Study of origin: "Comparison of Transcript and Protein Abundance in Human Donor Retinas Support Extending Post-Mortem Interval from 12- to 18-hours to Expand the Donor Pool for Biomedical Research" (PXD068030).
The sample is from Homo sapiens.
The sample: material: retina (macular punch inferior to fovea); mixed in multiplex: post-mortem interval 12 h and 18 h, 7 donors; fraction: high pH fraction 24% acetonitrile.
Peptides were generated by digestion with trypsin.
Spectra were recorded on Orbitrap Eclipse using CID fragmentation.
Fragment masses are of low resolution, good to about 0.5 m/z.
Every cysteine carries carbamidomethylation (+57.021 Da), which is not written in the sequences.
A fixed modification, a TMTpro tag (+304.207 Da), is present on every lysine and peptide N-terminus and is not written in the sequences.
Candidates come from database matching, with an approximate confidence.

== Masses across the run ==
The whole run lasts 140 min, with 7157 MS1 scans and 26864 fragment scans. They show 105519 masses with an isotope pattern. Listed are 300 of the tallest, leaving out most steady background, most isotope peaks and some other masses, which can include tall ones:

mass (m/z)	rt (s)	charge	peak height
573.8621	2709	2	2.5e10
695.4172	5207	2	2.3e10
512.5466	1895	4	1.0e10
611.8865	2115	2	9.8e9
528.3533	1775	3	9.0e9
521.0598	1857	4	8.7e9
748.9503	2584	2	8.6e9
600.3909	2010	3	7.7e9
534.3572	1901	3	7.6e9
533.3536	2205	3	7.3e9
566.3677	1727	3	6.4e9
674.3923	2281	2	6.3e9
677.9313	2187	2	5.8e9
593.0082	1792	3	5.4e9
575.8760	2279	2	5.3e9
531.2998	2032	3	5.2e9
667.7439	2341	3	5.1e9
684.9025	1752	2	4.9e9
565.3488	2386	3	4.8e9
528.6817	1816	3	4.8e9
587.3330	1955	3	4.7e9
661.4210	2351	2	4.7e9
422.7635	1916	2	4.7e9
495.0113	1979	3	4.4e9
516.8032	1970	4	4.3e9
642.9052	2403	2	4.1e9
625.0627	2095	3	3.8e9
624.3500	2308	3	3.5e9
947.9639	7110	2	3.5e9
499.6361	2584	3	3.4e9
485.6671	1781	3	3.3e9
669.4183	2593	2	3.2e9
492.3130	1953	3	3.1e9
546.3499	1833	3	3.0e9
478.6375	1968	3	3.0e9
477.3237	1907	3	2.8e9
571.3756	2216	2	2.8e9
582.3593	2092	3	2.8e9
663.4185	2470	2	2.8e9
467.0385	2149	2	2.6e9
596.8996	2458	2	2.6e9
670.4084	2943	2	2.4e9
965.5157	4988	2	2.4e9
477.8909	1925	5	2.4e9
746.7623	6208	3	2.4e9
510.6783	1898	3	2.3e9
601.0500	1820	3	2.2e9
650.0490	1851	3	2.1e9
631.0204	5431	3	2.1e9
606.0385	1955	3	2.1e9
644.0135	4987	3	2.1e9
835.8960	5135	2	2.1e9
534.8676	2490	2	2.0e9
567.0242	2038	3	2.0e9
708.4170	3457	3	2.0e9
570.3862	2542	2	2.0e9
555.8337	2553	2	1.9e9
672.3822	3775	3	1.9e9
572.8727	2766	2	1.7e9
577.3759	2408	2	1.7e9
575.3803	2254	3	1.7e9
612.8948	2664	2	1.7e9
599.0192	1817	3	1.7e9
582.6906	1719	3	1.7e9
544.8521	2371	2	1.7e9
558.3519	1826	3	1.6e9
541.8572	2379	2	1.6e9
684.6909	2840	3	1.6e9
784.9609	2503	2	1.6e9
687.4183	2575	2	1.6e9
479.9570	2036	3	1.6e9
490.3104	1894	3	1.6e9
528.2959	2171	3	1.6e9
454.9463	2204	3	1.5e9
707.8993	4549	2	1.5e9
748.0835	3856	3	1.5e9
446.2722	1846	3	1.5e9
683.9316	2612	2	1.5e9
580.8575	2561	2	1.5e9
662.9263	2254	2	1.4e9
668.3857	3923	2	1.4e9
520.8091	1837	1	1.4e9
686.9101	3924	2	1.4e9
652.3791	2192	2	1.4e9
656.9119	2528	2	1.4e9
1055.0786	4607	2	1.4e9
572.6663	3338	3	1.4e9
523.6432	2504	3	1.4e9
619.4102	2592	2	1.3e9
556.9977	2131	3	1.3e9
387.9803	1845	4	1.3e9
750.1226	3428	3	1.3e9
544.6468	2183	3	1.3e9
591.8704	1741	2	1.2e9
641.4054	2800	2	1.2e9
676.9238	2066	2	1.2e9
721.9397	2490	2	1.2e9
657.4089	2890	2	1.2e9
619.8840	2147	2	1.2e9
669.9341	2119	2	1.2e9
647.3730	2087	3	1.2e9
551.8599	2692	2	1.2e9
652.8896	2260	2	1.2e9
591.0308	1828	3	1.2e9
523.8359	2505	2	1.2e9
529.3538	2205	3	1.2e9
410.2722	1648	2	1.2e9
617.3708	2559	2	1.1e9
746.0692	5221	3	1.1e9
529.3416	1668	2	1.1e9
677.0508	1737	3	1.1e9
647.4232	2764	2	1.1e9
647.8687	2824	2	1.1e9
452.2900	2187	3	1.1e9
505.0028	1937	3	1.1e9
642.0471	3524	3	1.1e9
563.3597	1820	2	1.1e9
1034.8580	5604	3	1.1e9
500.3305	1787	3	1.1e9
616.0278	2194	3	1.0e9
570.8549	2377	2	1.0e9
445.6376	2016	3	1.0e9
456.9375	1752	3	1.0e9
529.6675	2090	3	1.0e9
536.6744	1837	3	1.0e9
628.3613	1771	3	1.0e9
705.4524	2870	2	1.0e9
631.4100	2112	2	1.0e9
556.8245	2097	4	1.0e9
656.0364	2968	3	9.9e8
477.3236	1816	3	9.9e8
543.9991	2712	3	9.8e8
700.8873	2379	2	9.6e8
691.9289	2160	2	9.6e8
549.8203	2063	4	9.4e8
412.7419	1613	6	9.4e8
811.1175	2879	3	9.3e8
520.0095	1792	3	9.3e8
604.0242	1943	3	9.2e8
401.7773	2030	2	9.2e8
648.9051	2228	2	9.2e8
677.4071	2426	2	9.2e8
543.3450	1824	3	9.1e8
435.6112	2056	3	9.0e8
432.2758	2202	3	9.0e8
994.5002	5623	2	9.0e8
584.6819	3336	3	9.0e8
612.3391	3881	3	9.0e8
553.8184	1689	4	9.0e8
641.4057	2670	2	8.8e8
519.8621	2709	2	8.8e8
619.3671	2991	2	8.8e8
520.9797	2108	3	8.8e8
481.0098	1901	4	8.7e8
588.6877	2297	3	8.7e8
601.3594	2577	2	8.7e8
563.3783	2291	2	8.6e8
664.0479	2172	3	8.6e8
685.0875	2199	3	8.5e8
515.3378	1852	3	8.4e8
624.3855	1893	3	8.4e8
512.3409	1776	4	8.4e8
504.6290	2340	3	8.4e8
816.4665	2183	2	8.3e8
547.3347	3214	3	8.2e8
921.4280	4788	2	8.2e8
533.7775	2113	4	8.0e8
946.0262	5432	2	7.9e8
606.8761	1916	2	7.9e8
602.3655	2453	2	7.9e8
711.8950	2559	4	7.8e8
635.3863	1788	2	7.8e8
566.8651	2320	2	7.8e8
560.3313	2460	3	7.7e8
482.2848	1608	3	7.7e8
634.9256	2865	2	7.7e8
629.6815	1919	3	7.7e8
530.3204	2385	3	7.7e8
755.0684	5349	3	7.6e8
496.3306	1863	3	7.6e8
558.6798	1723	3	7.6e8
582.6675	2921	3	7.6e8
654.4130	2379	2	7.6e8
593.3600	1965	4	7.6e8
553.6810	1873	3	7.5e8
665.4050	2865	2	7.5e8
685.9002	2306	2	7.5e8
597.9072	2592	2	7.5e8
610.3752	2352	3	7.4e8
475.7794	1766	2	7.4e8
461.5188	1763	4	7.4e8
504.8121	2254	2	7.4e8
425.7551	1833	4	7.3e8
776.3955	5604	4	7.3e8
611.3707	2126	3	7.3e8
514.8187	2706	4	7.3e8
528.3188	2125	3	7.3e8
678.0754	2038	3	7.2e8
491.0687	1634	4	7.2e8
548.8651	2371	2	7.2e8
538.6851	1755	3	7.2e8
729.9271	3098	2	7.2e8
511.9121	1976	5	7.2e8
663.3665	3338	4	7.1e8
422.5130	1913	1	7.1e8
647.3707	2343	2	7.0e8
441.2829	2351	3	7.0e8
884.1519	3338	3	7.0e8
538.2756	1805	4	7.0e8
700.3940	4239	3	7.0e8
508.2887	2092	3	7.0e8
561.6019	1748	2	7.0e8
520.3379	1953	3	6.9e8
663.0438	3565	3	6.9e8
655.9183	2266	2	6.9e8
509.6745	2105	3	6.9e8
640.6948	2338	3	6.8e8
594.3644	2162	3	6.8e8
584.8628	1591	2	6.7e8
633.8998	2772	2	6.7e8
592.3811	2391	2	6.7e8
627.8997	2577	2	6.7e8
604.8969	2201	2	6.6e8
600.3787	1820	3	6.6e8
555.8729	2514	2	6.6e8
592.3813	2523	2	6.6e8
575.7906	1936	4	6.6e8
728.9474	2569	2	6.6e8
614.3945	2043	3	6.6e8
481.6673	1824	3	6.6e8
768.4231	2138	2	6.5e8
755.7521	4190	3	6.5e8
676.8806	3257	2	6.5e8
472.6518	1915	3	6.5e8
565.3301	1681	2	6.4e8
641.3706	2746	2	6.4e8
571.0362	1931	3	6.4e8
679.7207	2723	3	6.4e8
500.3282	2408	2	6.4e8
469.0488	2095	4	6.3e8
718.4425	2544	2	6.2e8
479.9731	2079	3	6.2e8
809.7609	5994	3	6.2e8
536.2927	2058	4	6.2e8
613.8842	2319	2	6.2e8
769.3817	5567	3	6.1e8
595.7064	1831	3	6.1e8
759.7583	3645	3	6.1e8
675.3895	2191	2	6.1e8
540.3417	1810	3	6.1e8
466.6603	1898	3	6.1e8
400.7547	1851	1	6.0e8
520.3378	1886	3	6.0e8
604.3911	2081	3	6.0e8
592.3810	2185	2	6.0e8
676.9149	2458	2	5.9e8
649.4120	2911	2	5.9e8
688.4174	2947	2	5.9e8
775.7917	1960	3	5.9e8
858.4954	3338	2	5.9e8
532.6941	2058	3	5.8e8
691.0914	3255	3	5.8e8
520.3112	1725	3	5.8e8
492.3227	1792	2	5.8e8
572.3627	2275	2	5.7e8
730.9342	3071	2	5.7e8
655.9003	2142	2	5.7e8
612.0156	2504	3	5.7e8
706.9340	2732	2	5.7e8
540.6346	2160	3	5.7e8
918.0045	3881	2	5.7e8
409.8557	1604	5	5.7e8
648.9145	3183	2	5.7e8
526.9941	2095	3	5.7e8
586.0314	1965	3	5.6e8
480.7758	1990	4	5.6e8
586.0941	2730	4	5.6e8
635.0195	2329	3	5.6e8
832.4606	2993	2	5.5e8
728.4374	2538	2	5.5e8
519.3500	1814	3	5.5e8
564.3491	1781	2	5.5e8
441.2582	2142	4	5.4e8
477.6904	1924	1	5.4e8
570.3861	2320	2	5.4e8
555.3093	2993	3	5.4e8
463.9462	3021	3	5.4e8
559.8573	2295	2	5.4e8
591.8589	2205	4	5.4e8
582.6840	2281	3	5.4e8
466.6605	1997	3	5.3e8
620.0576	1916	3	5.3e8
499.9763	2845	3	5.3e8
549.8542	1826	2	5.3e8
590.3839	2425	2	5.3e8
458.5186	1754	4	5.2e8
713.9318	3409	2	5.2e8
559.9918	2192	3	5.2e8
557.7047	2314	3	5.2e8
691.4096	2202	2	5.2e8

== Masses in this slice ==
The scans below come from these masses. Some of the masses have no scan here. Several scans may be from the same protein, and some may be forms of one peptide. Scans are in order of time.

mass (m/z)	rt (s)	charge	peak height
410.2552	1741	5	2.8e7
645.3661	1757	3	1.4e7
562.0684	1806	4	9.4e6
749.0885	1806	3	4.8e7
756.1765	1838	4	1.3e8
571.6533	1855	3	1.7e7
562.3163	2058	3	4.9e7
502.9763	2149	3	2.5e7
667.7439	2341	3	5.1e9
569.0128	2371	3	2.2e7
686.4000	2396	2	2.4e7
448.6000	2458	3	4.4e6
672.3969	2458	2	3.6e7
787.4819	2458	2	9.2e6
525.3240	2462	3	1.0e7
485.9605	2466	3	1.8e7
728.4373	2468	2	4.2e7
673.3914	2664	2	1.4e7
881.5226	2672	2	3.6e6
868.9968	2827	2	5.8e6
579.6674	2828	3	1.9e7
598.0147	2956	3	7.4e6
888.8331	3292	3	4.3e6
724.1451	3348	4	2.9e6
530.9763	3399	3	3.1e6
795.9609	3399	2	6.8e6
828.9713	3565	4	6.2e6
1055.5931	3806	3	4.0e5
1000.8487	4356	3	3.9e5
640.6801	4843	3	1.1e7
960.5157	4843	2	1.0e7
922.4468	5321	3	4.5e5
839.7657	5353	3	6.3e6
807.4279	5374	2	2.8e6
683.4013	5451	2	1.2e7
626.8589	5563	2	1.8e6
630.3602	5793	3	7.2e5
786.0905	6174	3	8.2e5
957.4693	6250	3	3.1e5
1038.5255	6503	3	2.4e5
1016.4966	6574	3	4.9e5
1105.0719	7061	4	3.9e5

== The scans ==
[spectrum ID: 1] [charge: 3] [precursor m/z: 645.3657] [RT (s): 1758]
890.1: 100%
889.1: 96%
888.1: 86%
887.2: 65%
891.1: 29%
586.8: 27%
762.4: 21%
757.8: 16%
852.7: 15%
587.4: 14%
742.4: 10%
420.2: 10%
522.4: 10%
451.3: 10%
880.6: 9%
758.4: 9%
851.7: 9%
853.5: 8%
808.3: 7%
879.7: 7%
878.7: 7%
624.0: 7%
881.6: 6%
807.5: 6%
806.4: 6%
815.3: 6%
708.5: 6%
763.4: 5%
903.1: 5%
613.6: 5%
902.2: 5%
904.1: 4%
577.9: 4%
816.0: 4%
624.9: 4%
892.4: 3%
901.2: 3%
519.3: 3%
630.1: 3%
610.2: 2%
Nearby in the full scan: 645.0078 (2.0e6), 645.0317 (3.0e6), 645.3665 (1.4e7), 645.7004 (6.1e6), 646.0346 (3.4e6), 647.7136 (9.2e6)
Fragment ions: 451.3 y(1), 522.4 y(3)^2, 586.8 y(4)^2, 708.5 y(6)^2, 757.8 y(7)^2, 420.2 b(1), 519.3 b(2), 762.4 b(4), 742.4 b(7)^2, 763.4 b(4) isotope
Peptide candidates: {"DVQDECKK": "98%"}

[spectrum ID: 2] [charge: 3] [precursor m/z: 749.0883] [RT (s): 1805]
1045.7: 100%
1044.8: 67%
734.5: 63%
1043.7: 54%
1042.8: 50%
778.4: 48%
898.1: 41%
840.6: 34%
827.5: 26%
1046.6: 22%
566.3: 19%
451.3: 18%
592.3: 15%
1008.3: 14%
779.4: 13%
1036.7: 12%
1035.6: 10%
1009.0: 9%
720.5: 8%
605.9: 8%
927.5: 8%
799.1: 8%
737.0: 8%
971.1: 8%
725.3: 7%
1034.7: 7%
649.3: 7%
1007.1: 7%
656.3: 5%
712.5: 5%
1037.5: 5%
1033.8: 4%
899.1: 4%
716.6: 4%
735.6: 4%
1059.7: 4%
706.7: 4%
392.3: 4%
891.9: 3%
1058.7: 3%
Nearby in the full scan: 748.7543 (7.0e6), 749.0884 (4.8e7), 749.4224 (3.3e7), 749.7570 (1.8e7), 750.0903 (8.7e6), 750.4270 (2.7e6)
Fragment ions: 451.3 y(1), 566.3 y(2), 778.4 y(4), 605.9 y(5)^2, 656.3 y(6)^2, 799.1 y(9)^2, 827.5 y(10)^2, 891.9 y(11)^2, 927.5 y(12)^2, 392.3 b(1), 592.3 b(3), 649.3 b(4), 1035.6 b(8), 734.5 b(9)^2, 840.6 b(11)^2, 898.1 b(12)^2, 779.4 y(4) isotope
Peptide candidates: {"SAEGPSTTKPDDK": "99%"}

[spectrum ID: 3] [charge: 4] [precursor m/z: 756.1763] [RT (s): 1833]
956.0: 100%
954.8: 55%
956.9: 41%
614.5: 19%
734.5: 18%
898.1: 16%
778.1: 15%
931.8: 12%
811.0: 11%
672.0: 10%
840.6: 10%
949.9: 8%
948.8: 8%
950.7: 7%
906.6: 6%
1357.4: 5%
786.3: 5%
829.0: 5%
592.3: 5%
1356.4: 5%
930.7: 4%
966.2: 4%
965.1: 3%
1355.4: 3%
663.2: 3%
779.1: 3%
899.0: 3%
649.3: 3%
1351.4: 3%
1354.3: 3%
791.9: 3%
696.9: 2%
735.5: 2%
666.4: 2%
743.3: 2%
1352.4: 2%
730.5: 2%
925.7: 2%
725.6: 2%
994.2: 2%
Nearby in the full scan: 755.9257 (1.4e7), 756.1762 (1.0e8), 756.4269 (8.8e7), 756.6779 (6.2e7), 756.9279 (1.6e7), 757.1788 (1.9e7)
Compared with scan 2, this peptide measures about 776.43 Da heavier. The peaks in common include that scan's b(3), b(9)^2, b(11)^2 and b(12)^2. Moved by the same mass, divided by the ion's charge: that scan's y(5)^2 to 994.2 (y(9)^2 here).
Fragment ions: 666.4 y(3), 614.5 y(5)^2, 672.0 y(6)^2, 778.1 y(8)^2, 994.2 y(9)^2, 811.0 y(14)^3, 592.3 b(3), 734.5 b(9)^2, 840.6 b(11)^2, 898.1 b(12)^2
Peptide candidates: {"SAEGPSTTKPDDKEQSK": "99%"}

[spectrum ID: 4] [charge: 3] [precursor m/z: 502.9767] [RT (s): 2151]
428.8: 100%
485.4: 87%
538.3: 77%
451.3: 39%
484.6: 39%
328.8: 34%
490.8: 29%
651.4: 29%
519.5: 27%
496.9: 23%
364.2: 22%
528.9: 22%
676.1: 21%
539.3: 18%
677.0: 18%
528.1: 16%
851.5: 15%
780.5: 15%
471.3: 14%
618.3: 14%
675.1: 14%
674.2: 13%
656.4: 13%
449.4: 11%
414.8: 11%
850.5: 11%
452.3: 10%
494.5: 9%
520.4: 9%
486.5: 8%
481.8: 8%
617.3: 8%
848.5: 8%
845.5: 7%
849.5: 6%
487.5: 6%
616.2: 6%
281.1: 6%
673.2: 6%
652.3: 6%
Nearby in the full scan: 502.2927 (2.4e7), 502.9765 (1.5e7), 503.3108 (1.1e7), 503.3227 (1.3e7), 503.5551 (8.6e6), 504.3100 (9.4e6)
Fragment ions: 451.3 y(1), 538.3 y(2), 651.4 y(3), 780.5 y(4), 851.5 y(5), 656.4 b(3), 328.8 b(3)^2, 364.2 b(4)^2, 428.8 b(5)^2, 485.4 b(6)^2, 528.9 b(7)^2, 452.3 y(1) isotope, 539.3 y(2) isotope, 652.3 y(3) isotope
Peptide candidates: {"TIHAELSK": "99%"}

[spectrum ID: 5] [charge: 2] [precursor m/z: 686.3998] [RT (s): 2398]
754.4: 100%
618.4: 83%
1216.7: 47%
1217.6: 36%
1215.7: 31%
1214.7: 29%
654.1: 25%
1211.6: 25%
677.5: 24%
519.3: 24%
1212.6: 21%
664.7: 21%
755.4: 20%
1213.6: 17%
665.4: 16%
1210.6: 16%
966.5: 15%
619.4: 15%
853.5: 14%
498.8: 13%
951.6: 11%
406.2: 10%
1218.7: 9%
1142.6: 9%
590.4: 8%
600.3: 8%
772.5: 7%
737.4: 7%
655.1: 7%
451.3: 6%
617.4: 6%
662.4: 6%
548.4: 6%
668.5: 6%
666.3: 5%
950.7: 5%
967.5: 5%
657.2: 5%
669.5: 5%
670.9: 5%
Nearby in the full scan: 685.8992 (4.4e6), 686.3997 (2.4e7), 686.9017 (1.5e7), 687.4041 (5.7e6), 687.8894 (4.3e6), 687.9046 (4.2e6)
Fragment ions: 657.2 y(7), 754.4 y(8), 853.5 y(9), 966.5 y(10), 519.3 b(2), 618.4 b(3), 772.5 b(5), 737.4 y(8)-NH3, 590.4 a(3), 406.2 b(1) or y(4), 677.5 precursor-H2O^2, 619.4 b(3) isotope, 755.4 y(8) isotope, 967.5 y(10) isotope
Peptide candidates: {"TLVPGPPGSSR": "99%"}

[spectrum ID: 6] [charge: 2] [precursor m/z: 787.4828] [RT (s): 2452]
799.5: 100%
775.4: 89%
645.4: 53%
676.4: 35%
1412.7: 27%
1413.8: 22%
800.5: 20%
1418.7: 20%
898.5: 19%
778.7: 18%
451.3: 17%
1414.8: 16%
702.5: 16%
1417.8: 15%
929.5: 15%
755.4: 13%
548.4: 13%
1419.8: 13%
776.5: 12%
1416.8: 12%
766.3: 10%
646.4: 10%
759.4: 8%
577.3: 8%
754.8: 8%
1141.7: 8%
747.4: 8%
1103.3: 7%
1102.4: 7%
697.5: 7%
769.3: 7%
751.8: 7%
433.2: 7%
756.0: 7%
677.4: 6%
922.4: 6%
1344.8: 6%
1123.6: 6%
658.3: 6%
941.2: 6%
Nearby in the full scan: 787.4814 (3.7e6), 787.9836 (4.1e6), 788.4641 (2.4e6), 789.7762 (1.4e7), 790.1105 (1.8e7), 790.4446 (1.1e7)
Fragment ions: 451.3 y(1), 548.4 y(2), 645.4 y(3), 702.5 y(4), 799.5 y(5), 898.5 y(6), 1141.7 y(9), 433.2 b(1), 577.3 b(3), 676.4 b(4), 775.4 b(5), 929.5 b(7), 1123.6 b(9), 658.3 b(4)-H2O, 747.4 a(5), 778.7 precursor-H2O^2, 646.4 y(3) isotope, 677.4 b(4) isotope, 776.5 b(5) isotope, 800.5 y(5) isotope
Peptide candidates: {"QGSVVPGPPK": "99%"}

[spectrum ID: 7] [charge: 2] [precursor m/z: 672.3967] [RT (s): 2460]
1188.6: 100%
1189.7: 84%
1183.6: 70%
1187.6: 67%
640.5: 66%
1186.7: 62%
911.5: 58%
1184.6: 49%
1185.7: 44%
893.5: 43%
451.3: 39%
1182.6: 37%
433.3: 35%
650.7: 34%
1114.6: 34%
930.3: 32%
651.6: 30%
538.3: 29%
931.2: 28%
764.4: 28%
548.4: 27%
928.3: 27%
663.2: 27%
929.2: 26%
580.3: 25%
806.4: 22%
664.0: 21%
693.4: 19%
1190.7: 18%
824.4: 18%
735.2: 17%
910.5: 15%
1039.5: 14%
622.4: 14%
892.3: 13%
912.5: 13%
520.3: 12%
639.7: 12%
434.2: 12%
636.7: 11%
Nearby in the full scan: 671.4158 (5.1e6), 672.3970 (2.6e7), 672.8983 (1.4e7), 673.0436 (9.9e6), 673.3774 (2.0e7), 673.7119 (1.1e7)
Fragment ions: 451.3 y(1), 538.3 y(2), 910.5 y(6), 622.4 b(3), 693.4 b(4), 806.4 b(5), 893.5 b(6), 433.3 y(1)-H2O, 520.3 y(2)-H2O, 663.2 precursor-H2O^2
Peptide candidates: {"EGMALSK": "95%"}

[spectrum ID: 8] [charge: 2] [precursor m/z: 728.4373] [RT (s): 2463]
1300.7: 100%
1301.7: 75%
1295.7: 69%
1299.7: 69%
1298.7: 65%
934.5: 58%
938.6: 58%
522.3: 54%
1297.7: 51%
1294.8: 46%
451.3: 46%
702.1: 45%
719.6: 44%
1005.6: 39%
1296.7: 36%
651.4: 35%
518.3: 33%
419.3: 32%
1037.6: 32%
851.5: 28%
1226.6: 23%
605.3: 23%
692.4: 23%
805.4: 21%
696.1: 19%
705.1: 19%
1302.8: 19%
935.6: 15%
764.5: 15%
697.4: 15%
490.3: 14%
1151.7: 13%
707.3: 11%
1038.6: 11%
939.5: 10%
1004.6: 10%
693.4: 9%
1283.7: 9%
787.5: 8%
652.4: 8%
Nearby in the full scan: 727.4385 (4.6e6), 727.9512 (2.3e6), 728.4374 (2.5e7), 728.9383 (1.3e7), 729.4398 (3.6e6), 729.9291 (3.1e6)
Fragment ions: 451.3 y(1), 522.3 y(2), 651.4 y(3), 764.5 y(4), 851.5 y(5), 938.6 y(6), 1037.6 y(7), 419.3 b(1), 518.3 b(2), 605.3 b(3), 692.4 b(4), 805.4 b(5), 934.5 b(6), 1005.6 b(7), 787.5 b(5)-H2O, 490.3 a(2), 719.6 precursor-H2O^2, 652.4 y(3) isotope, 693.4 b(4) isotope, 935.6 b(6) isotope, 939.5 y(6) isotope, 1038.6 y(7) isotope
Peptide candidates: {"NVSSLEAK": "99%"}

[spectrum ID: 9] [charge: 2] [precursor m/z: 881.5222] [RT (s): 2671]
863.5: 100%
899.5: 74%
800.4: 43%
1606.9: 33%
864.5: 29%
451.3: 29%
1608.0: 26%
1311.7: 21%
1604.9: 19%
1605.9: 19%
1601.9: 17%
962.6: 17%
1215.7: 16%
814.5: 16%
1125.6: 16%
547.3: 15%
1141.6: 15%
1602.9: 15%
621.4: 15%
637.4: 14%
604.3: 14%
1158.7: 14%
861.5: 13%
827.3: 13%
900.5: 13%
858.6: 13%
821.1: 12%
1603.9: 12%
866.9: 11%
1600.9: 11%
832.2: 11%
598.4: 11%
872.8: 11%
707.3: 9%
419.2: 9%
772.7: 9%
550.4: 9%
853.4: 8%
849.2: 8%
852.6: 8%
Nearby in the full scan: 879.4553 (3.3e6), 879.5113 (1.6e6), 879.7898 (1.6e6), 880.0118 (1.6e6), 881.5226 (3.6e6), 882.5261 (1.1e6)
Fragment ions: 451.3 y(1), 550.4 y(2), 637.4 y(3), 863.5 y(5), 962.6 y(6), 1158.7 y(8), 1215.7 y(9), 419.2 b(1), 547.3 b(2), 604.3 b(3), 800.4 b(5), 899.5 b(6), 1125.6 b(8), 1311.7 b(10), 1141.6 y(8)-NH3, 872.8 precursor-H2O^2, 864.5 y(5) isotope, 900.5 b(6) isotope
Peptide candidates: {"NQGPVVPESVK": "99%"}

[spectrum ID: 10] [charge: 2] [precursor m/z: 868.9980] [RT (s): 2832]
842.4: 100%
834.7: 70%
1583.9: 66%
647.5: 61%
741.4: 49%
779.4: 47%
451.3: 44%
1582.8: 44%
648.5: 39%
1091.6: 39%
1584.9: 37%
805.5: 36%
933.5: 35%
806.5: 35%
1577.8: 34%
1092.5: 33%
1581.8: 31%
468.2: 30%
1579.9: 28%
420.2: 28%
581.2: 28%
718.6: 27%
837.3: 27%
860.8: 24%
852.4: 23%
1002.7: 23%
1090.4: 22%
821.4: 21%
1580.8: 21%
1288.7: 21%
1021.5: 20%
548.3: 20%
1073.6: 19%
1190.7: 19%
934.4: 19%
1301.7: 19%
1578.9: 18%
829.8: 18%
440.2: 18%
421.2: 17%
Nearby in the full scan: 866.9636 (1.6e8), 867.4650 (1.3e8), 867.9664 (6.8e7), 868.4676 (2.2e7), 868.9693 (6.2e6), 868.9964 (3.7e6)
Fragment ions: 451.3 y(1), 647.5 y(3), 718.6 y(4), 805.5 y(5), 420.2 b(1), 548.3 b(2), 1073.6 b(8)-NH3, 860.8 precursor-NH3^2
Peptide candidates: {"DQGPMVSAPVK": "99%"}

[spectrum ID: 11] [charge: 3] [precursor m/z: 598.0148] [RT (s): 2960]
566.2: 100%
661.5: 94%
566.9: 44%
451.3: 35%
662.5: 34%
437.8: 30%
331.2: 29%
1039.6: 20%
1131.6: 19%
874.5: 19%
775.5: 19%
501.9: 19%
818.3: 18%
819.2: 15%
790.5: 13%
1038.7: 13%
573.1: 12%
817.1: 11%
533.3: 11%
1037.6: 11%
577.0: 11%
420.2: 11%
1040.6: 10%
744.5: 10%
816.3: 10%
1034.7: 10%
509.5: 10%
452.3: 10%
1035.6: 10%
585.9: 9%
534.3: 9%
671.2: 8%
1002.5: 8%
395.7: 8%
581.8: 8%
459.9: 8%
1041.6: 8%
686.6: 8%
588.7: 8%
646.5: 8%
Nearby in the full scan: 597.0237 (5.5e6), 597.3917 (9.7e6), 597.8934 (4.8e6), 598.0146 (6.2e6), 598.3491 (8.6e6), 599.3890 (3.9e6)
Fragment ions: 451.3 y(1), 661.5 y(3), 790.5 y(4), 459.9 y(5)^2, 509.5 y(6)^2, 775.5 b(5), 874.5 b(6), 437.8 b(6)^2, 1002.5 b(7), 501.9 b(7)^2, 1131.6 b(8), 566.2 b(8)^2, 452.3 y(1) isotope, 662.5 y(3) isotope
Peptide candidates: {"GQGPMVQEPLK": "99%"}

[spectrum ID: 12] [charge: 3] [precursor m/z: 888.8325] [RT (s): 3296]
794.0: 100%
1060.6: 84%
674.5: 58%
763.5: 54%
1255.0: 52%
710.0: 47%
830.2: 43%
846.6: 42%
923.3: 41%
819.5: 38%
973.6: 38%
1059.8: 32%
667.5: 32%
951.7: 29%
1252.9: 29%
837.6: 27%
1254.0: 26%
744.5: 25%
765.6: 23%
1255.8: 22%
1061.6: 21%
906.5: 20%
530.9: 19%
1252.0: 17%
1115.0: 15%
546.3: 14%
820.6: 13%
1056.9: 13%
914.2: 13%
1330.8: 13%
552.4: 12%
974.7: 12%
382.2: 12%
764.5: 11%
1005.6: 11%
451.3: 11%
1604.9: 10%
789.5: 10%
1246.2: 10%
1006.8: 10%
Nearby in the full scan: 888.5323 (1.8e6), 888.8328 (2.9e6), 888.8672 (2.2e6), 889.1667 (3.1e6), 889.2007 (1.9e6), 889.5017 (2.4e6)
Fragment ions: 451.3 y(1), 763.5 y(5), 382.2 y(5)^2, 973.6 y(7), 1060.6 y(8), 530.9 y(8)^2, 674.5 b(10)^2, 710.0 b(11)^2, 1604.9 b(13), 846.6 b(14)^2, 951.7 b(16)^2, 744.5 b(12)-H2O^2, 794.0 b(13)-H2O^2, 837.6 b(14)-H2O^2, 764.5 y(5) isotope, 974.7 y(7) isotope, 1061.6 y(8) isotope
Peptide candidates: {"TPN[Deamidated]RSVSSNVASVSPIPAGSK": "35%", "TPNRSVSSN[Deamidated]VASVSPIPAGSK": "30%", "TPNR[Deamidated]SVSSNVASVSPIPAGSK": "20%", "none of these": "15%"}
The peaks do not settle the modification site.

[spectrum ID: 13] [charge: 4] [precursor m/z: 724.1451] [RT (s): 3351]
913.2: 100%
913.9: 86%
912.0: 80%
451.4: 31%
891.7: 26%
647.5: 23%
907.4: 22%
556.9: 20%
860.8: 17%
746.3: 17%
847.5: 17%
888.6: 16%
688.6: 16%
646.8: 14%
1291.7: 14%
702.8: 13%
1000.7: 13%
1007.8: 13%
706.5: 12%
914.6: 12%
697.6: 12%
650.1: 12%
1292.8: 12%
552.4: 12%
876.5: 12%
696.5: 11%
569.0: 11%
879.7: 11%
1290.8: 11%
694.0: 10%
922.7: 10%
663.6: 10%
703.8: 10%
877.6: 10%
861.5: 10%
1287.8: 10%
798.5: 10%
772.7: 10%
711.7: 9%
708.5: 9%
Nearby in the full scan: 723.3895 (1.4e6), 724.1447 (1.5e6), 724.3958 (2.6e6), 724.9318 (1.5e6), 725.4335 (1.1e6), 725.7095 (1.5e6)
Fragment ions: 706.5 y(3), 569.0 y(7)^2, 798.5 y(11)^2, 891.7 y(13)^2, 556.9 b(4)^2, 650.1 b(6)^2, 879.7 b(10)^2, 907.4 b(16)^3
Peptide candidates: {"KMEDSVGCLETAEEVKR": "90%"}

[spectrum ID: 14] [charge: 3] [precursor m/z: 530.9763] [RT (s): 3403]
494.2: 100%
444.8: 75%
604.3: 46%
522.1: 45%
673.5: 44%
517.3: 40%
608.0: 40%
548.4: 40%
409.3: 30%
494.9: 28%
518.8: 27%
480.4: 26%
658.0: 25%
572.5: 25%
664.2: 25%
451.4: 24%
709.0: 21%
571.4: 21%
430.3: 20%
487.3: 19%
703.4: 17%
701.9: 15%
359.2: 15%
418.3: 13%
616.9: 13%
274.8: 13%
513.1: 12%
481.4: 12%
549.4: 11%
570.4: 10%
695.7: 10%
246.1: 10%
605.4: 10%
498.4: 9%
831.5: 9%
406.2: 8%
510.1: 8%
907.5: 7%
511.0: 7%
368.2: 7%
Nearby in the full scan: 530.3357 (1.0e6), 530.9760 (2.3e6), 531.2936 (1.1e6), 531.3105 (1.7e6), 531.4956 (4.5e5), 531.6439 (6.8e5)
Fragment ions: 246.1 y(2), 359.2 y(3), 430.3 y(4), 517.3 y(5), 604.3 y(6), 703.4 y(7), 831.5 y(9), 406.2 b(1), 409.3 b(6)^2, 444.8 b(7)^2, 494.2 b(8)^2, 616.9 b(11)^2, 673.5 b(12)^2, 709.0 b(13)^2, 572.5 b(10)-H2O^2, 608.0 b(11)-H2O^2, 605.4 y(6) isotope
Peptide candidates: {"TPGSLGAVSSALAR": "90%"}

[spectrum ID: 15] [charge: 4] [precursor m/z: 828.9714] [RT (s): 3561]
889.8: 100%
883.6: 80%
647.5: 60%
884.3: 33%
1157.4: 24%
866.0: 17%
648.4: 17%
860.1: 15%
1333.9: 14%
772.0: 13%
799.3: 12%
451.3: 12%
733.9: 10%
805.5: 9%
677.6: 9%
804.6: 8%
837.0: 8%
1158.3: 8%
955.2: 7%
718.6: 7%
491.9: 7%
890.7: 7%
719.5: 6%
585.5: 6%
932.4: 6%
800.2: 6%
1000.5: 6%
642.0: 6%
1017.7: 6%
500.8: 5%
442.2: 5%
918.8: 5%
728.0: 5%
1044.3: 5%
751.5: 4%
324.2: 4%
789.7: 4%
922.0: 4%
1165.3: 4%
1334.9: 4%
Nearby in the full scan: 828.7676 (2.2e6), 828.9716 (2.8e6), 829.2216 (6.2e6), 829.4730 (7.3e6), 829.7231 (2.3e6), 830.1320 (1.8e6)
Fragment ions: 451.3 y(1), 647.5 y(3), 324.2 y(3)^2, 718.6 y(4), 805.5 y(5), 918.8 y(6), 1017.7 y(7), 1044.3 y(14)^2, 1157.4 y(16)^2, 772.0 y(16)^3, 884.3 y(19)^3, 1000.5 b(6), 500.8 b(6)^2, 866.0 b(18)^3, 1333.9 b(19)^2, 889.8 b(19)^3, 860.1 b(18)-H2O^3, 733.9 b(14)^3 or y(15)-H2O^3, 648.4 y(3) isotope
Peptide candidates: {"DQDHTVPEPLKNESPVISAPVK": "99%"}

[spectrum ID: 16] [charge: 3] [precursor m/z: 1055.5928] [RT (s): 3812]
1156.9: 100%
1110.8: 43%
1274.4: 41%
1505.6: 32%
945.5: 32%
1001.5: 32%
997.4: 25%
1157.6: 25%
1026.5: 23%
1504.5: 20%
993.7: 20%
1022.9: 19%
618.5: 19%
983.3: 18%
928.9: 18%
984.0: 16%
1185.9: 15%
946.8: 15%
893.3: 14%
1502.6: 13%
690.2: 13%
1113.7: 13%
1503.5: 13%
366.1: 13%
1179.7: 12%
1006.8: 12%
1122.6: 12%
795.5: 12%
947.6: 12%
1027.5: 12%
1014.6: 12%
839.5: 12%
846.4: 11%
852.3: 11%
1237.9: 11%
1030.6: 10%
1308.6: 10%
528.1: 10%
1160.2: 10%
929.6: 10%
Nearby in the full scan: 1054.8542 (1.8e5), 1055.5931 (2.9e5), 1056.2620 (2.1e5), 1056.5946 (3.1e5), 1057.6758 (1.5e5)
Fragment ions: 795.5 y(5), 1122.6 y(8), 1179.7 y(9), 1026.5 y(14)^2, 1110.8 y(16)^2, 1160.2 y(17)^2, 1274.4 y(19)^2, 618.5 b(3), 846.4 b(5), 945.5 b(6), 1113.7 b(8), 993.7 b(13)^2, 1185.9 b(17)^2, 1014.6 a(7), 928.9 y(12)^2 or b(12)^2, 1308.6 y(10) or b(20)^2
Peptide candidates: {"NQAPMVPAPVKDEGPMVSASVK": "90%"}

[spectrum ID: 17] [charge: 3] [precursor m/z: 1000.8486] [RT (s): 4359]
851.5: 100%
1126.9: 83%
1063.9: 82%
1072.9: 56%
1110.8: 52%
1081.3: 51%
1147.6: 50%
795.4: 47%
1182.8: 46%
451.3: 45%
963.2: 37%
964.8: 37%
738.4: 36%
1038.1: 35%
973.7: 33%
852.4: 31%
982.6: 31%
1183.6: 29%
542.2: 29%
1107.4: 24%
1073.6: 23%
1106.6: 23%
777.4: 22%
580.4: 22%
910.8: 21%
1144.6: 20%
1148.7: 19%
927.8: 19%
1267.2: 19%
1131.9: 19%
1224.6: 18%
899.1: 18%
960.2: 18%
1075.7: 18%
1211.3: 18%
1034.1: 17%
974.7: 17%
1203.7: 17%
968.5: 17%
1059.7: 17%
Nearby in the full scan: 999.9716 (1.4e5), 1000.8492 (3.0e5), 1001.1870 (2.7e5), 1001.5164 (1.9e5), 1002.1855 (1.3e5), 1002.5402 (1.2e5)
Fragment ions: 451.3 y(1), 580.4 y(2), 738.4 y(4), 795.4 y(5), 927.8 y(14)^2, 1075.7 y(17)^2, 851.5 b(5), 1147.6 b(8), 973.7 b(15)^2, 1038.1 b(16)^2, 1211.3 b(20)^2, 777.4 y(5)-H2O, 964.8 b(15)-H2O^2, 1131.9 y(18)^2 or b(18)^2, 852.4 b(5) isotope, 1148.7 b(8) isotope
Peptide candidates: {"SM[Oxidation]QALPAQPESLCIVEMGGTEK": "90%"}

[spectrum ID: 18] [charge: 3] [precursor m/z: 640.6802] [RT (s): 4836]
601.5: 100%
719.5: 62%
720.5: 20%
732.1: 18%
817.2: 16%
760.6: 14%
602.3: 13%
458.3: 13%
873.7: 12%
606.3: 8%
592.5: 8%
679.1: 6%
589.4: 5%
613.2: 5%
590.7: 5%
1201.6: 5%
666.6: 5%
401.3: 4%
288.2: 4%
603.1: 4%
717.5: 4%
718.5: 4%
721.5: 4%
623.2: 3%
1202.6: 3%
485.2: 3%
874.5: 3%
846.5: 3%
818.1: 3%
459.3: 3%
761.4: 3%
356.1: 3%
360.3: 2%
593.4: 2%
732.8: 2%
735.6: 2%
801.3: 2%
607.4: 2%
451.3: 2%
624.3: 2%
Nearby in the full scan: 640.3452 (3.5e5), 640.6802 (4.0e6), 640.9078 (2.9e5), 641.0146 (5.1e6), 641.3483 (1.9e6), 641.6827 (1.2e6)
Fragment ions: 288.2 y(2), 401.3 y(3), 458.3 y(4), 589.4 y(5), 717.5 y(6), 846.5 y(7), 1201.6 y(10), 601.5 y(10)^2, 606.3 b(3), 719.5 b(4), 666.6 b(9)^2, 732.1 b(10)^2, 760.6 b(11)^2, 817.2 b(12)^2, 873.7 b(13)^2, 459.3 y(4) isotope, 607.4 b(3) isotope, 720.5 b(4) isotope, 1202.6 y(10) isotope
Peptide candidates: {"IMGIPEEEQMGLLR": "99%"}

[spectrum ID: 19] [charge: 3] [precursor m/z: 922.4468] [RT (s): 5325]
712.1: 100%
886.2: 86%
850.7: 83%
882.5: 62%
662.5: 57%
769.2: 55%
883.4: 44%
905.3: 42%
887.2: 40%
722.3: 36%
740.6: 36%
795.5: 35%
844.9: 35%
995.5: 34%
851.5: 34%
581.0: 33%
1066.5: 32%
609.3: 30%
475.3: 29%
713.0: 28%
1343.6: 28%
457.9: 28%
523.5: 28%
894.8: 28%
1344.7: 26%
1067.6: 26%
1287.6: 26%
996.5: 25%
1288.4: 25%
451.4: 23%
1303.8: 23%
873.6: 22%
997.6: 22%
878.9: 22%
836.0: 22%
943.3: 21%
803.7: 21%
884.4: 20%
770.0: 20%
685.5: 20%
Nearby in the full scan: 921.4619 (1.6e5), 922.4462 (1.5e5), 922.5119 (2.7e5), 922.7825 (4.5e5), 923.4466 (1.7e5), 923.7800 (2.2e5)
Fragment ions: 609.3 y(5), 722.3 y(6), 882.5 y(7), 995.5 y(8), 1066.5 y(9), 1343.6 y(12), 803.7 y(14)^2, 475.3 b(2), 457.9 b(7)^2, 523.5 b(8)^2, 712.1 b(11)^2, 740.6 b(12)^2, 769.2 b(13)^2, 850.7 b(14)^2, 886.2 b(15)^2, 883.4 y(7) isotope, 996.5 y(8) isotope, 1067.6 y(9) isotope, 1344.7 y(12) isotope
Peptide candidates: {"AVPEAAAMDYVGGYALCLDM[Oxidation]TAR": "90%"}

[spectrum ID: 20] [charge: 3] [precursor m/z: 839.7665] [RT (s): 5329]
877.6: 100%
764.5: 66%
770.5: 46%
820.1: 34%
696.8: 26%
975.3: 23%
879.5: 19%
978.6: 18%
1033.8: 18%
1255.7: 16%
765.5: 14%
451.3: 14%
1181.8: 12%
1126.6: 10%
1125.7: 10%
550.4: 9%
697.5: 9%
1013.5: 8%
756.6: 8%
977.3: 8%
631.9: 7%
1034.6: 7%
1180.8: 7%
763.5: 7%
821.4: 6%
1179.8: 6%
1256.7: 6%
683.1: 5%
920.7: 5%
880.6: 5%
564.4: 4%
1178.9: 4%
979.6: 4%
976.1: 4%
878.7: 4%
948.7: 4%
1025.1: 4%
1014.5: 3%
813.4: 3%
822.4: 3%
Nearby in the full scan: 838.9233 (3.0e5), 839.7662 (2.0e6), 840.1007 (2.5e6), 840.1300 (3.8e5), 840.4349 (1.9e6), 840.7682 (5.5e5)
Fragment ions: 451.3 y(1), 764.5 y(4), 879.5 y(5), 978.6 y(6), 1125.7 y(7), 631.9 y(8)^2, 813.4 b(4), 1013.5 b(6), 1126.6 b(7), 1255.7 b(8), 770.5 b(10)^2, 820.1 b(11)^2, 877.6 b(12)^2, 1025.1 b(15)-H2O^2, 696.8 b(9)^2 or y(9)^2, 1033.8 y(15)-H2O^2 or b(15)^2, 765.5 y(4) isotope, 880.6 y(5) isotope, 979.6 y(6) isotope, 1014.5 b(6) isotope, 1256.7 b(8) isotope
Peptide candidates: {"EFTMAEIEHFVDPSEK": "99%"}

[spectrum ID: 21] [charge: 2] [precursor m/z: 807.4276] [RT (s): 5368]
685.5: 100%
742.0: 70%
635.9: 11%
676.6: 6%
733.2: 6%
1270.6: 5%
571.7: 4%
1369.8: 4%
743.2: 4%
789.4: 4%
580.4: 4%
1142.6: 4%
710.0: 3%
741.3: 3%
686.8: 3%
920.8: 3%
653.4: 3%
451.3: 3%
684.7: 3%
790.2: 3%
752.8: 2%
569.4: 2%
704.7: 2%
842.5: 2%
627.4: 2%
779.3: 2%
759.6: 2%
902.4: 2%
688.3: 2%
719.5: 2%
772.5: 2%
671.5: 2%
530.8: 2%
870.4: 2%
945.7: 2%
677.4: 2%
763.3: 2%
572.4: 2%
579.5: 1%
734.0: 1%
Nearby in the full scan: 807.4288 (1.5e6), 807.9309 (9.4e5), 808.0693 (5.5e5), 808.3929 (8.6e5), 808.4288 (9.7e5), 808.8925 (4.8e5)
Fragment ions: 569.4 b(2), 842.5 b(4), 1142.6 b(7), 1270.6 b(8), 635.9 b(8)^2, 1369.8 b(9)
Peptide candidates: {"TYSWDNAQVIL": "45%", "TYSWDNAQVLL": "45%"}
The I/L forms fit the peaks equally well.

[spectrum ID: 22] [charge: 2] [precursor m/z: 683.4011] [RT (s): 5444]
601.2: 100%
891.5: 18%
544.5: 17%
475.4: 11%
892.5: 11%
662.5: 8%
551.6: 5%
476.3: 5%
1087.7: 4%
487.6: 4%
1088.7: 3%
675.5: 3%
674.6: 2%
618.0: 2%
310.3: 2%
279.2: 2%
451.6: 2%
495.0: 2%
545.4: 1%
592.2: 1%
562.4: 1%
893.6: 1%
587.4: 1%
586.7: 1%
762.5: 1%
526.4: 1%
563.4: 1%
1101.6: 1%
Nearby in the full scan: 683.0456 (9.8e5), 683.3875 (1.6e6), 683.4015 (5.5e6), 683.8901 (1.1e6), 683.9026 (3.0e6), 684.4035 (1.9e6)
Fragment ions: 279.2 y(2), 475.4 y(4), 562.4 b(3), 675.5 b(4), 891.5 b(6), 1087.7 b(8), 544.5 b(3)-H2O or b(8)^2, 674.6 precursor-H2O^2, 476.3 y(4) isotope, 892.5 b(6) isotope, 1088.7 b(8) isotope
Peptide candidates: {"SAVLSEPVLF": "99%"}

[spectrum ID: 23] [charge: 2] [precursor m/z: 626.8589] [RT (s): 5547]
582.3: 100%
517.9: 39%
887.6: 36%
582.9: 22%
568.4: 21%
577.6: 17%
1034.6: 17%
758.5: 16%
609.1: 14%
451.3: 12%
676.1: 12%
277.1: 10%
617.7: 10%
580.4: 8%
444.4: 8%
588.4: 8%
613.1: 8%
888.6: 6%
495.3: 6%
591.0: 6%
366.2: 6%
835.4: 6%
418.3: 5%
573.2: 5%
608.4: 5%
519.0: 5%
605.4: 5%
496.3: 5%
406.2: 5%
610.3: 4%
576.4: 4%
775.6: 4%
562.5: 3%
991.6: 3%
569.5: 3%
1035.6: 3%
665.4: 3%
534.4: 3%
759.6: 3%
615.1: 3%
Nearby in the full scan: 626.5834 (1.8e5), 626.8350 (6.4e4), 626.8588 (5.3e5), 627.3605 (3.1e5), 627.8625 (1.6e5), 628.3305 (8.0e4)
Fragment ions: no assignments
Peptide candidates: unknown

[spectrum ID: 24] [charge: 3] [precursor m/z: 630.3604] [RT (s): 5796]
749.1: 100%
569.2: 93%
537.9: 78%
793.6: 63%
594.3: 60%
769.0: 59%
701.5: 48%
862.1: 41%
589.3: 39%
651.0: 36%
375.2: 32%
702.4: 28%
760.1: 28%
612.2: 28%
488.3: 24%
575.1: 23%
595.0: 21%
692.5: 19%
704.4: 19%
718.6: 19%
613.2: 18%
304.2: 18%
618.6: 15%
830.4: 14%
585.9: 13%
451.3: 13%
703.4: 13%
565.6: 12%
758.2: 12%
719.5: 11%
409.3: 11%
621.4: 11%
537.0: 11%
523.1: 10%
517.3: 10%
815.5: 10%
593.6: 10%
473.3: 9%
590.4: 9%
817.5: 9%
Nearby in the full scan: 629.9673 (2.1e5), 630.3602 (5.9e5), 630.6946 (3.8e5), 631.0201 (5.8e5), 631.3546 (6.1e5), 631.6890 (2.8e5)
Fragment ions: 304.2 y(2), 375.2 y(3), 488.3 y(4), 589.3 y(5), 702.4 y(6), 815.5 y(7), 537.0 y(9)^2, 593.6 y(10)^2, 704.4 b(4), 817.5 b(5), 537.9 b(7)^2, 594.3 b(8)^2, 651.0 b(9)^2, 701.5 b(10)^2, 758.2 b(11)^2, 793.6 b(12)^2, 692.5 b(10)-H2O^2, 590.4 y(5) isotope, 703.4 y(6) isotope
Peptide candidates: {"AQAELQELLTIAER": "99%"}

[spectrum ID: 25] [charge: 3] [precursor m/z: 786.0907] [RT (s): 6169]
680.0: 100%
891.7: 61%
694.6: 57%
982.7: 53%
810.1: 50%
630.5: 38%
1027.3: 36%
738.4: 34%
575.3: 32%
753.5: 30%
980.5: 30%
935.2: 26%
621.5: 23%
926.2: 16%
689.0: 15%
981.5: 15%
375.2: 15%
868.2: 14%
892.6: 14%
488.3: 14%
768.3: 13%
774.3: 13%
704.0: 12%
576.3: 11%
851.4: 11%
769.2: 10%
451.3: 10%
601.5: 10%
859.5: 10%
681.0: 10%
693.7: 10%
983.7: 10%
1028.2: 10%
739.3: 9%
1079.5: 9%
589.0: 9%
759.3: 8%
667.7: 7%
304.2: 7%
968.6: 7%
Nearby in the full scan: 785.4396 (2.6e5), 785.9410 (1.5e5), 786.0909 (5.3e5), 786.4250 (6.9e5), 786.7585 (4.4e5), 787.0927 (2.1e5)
Fragment ions: 304.2 y(2), 375.2 y(3), 488.3 y(4), 575.3 y(5), 738.4 y(6), 851.4 y(7), 980.5 y(8), 1079.5 y(9), 859.5 b(5), 589.0 b(8)^2, 689.0 b(10)^2, 753.5 b(11)^2, 810.1 b(12)^2, 891.7 b(13)^2, 935.2 b(14)^2, 1027.3 b(16)^2, 630.5 b(9)-H2O^2, 680.0 b(10)-H2O^2, 926.2 b(14)-H2O^2, 982.7 b(15)-H2O^2, 576.3 y(5) isotope, 739.3 y(6) isotope, 981.5 y(8) isotope
Peptide candidates: {"NVDLISETTVELYSLAER": "90%"}

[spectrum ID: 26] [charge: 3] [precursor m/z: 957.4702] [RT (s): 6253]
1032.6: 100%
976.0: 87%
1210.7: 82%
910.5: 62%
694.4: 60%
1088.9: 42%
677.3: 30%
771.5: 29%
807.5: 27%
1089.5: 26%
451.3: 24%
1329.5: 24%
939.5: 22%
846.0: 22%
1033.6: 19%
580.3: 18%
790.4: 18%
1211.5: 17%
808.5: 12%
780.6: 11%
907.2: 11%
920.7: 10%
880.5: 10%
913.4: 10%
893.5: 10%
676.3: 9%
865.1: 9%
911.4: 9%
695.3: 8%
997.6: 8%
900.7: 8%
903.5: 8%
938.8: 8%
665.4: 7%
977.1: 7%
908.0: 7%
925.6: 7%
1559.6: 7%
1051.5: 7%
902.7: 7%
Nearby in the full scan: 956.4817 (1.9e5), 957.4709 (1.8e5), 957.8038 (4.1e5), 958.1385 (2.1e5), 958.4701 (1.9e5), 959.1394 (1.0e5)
Fragment ions: 451.3 y(1), 580.3 y(2), 694.4 y(3), 807.5 y(4), 920.7 y(5), 1051.5 y(6), 893.5 b(5), 1329.5 b(8), 665.4 b(8)^2, 1559.6 b(10), 780.6 b(10)^2, 846.0 b(11)^2, 910.5 b(12)^2, 976.0 b(13)^2, 1032.6 b(14)^2, 1088.9 b(15)^2, 1210.7 b(17)^2, 676.3 y(3)-H2O, 677.3 y(3)-NH3, 790.4 y(4)-NH3, 903.5 y(5)-NH3, 771.5 y(10)^2 or b(10)-H2O^2, 695.3 y(3) isotope, 808.5 y(4) isotope
Peptide candidates: {"AICDECYITEMEMLLNEK": "99%"}

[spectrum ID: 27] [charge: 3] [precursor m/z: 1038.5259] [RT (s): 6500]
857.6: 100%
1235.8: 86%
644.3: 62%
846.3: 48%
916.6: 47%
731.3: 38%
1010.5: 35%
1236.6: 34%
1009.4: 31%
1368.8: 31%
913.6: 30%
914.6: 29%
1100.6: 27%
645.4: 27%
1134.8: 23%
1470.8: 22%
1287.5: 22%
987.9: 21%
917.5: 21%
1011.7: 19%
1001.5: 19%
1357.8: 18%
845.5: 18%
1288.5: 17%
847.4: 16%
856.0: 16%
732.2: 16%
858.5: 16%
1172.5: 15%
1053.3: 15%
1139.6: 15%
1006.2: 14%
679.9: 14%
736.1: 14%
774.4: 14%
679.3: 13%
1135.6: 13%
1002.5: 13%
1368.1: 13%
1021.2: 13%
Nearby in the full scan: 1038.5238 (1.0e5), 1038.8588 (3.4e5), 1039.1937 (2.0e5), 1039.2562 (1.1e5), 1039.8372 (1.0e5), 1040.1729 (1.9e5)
Fragment ions: 644.3 y(6), 731.3 y(7), 846.3 y(8), 1009.4 y(9), 1172.5 y(10), 1287.5 y(11), 774.4 b(4), 845.5 b(5), 916.6 b(6), 1100.6 b(8), 1357.8 b(10), 1470.8 b(11), 736.1 b(11)^2, 857.6 b(13)^2, 1053.3 b(16)^2, 1134.8 b(17)^2, 1235.8 b(19)^2, 645.4 y(6) isotope, 732.2 y(7) isotope, 847.4 y(8) isotope, 917.5 b(6) isotope, 1288.5 y(11) isotope
Peptide candidates: {"VEQIAAIAQELNELDYYDSPSVN[Deamidated]AR": "90%"}

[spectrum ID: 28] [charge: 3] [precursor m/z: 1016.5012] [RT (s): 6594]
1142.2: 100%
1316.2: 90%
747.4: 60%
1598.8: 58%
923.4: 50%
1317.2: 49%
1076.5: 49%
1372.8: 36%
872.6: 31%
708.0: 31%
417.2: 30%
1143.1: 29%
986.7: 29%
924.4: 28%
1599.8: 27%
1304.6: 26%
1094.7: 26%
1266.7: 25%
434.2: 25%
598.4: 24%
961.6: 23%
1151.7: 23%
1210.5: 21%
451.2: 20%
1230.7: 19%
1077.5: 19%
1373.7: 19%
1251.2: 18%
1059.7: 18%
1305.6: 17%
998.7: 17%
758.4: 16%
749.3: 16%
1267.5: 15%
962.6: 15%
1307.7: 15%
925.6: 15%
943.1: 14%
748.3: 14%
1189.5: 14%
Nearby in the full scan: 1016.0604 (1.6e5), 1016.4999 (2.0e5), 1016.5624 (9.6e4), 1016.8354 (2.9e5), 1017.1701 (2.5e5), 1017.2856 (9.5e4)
Fragment ions: 417.2 y(3), 747.4 y(6), 961.6 y(8), 1076.5 y(9), 1189.5 y(10), 1304.6 y(11), 923.4 b(6), 1210.5 b(9), 708.0 b(11)^2, 872.6 b(14)^2, 986.7 b(16)^2, 1094.7 b(18)^2, 1266.7 b(21)^2, 1316.2 b(22)^2, 1372.8 b(23)^2, 749.3 b(12)-H2O^2, 1142.2 b(19)-H2O^2, 748.3 y(6) isotope, 924.4 b(6) isotope, 962.6 y(8) isotope, 1077.5 y(9) isotope, 1305.6 y(11) isotope
Peptide candidates: {"STMDAISAEGFTDIDIDTLCAVLER": "90%"}

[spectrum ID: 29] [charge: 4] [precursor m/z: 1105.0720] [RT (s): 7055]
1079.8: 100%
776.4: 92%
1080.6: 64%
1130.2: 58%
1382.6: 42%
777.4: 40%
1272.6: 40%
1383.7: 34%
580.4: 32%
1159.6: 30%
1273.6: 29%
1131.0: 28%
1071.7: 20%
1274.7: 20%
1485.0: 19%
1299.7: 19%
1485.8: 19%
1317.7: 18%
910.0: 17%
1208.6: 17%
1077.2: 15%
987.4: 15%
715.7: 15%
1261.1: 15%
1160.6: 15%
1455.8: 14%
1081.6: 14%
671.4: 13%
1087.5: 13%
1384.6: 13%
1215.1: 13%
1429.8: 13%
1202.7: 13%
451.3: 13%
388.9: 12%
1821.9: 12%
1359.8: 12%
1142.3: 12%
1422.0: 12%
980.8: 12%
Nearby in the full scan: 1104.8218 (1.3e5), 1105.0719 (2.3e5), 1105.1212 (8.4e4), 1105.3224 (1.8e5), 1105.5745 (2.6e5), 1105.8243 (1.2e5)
Fragment ions: 451.3 y(1), 776.4 y(4), 388.9 y(4)^2, 715.7 y(10)^2, 910.0 y(14)^2, 1079.8 y(17)^2, 1202.7 y(19)^2, 1317.7 y(21)^2, 1382.6 y(22)^2, 1455.8 y(23)^2, 1159.6 b(7), 580.4 b(7)^2, 1272.6 b(8), 1359.8 b(9), 1130.2 b(16)^2, 1299.7 b(19)^2, 987.4 y(6)-NH3, 1485.0 b(23)-H2O^2, 777.4 y(4) isotope, 1160.6 b(7) isotope, 1273.6 b(8) isotope
Peptide candidates: {"ELQQENIISFFEDN[Deamidated]FVPEISVTTPSQNEVPEVK selected as M+1": "80%", "ELQQEN[Deamidated]IISFFEDNFVPEISVTTPSQNEVPEVK selected as M+1": "5%", "none of these": "15%"}

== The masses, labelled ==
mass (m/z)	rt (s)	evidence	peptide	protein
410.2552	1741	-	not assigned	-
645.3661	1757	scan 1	DVQDECKK	FAHD1
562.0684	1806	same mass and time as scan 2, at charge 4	SAEGPSTTKPDDK	MAP6
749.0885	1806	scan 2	SAEGPSTTKPDDK	MAP6
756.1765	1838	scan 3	SAEGPSTTKPDDKEQSK	MAP6
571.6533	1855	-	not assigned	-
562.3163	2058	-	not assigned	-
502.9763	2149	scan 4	TIHAELSK	FKBP8 (or a close relative)
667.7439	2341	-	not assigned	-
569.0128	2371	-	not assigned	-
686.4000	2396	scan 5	TLVPGPPGSSR	FKBP8 (or a close relative)
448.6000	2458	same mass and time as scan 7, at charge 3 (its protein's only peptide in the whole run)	EGMALSK	OR6C65 (rests on one peptide)
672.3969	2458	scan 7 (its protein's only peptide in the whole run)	EGMALSK	OR6C65 (rests on one peptide)
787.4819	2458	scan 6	QGSVVPGPPK	MAP6
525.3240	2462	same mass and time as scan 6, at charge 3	QGSVVPGPPK	MAP6
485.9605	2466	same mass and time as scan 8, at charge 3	NVSSLEAK	AMPH
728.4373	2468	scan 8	NVSSLEAK	AMPH
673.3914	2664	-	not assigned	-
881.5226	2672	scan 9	NQGPVVPESVK	MAP6
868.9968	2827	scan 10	DQGPMVSAPVK	MAP6
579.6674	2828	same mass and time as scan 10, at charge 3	DQGPMVSAPVK	MAP6
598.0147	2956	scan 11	GQGPMVQEPLK	MAP6
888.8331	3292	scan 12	TPN[Deamidated]RSVSSNVASVSPIPAGSK (site uncertain)	DYNC1LI1
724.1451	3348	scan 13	KMEDSVGCLETAEEVKR	MYH9
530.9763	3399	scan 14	TPGSLGAVSSALAR	GUCY2D
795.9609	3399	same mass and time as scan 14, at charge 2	TPGSLGAVSSALAR	GUCY2D
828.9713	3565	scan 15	DQDHTVPEPLKNESPVISAPVK	MAP6
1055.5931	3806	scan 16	NQAPMVPAPVKDEGPMVSASVK	MAP6
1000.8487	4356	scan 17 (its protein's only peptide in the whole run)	SM[Oxidation]QALPAQPESLCIVEMGGTEK	SF3B3 (rests on one peptide)
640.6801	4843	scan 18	IMGIPEEEQMGLLR	MYH9
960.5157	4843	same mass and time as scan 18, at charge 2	IMGIPEEEQMGLLR	MYH9
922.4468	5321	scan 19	AVPEAAAMDYVGGYALCLDM[Oxidation]TAR	FAHD1
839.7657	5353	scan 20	EFTMAEIEHFVDPSEK	GARS1
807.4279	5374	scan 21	TYSWDNAQVIL (I or L uncertain)	RAB3B (or a close relative)
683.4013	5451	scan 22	SAVLSEPVLF	FAHD1
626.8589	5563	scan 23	not assigned	-
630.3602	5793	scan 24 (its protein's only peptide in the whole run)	AQAELQELLTIAER	KDM5C (rests on one peptide)
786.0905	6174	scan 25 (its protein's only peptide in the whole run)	NVDLISETTVELYSLAER	PRKCQ (rests on one peptide)
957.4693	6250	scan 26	AICDECYITEMEMLLNEK	GARS1
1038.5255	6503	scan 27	VEQIAAIAQELNELDYYDSPSVN[Deamidated]AR	ACTN1
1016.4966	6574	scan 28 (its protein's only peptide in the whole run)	STMDAISAEGFTDIDIDTLCAVLER	BTBD1 (rests on one peptide)
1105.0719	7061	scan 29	ELQQENIISFFEDN[Deamidated]FVPEISVTTPSQNEVPEVK selected as M+1 (uncertain)	AMPH

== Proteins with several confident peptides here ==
- Scans 1, 19 and 22: 3 peptides of Oxaloacetate tautomerase FAHD1, mitochondrial (FAHD1, Q6P587). These scans cover residues 33-42 and 81-111 of its 221 residues.
- Scans 2, 3, 6, 9, 10, 11, 15 and 16: 8 peptides of Microtubule-associated protein 6 (MAP6, Q96JE9). These scans cover residues 412-428, 473-483, 485-494, 506-527, 572-604 and 704-714 of its 813 residues.
- Scans 4 and 5: 2 peptides of Isoform 2 of Peptidyl-prolyl cis-trans isomerase FKBP8 (FKBP8, Q14318-2). These scans cover residues 106-116 and 342-349 of its 413 residues. Each could also come from a close relative.
- Scans 8 and 29: 2 peptides of Amphiphysin (AMPH, P49418). These scans cover residues 208-215 and 314-346 of its 695 residues.
- Scans 13 and 18: 2 peptides of Myosin-9 (MYH9, P35579). These scans cover residues 328-341 and 1372-1388 of its 1960 residues.
- Scans 20 and 26: 2 peptides of Glycine--tRNA ligase (GARS1, P41250). These scans cover residues 345-360 and 520-537 of its 739 residues.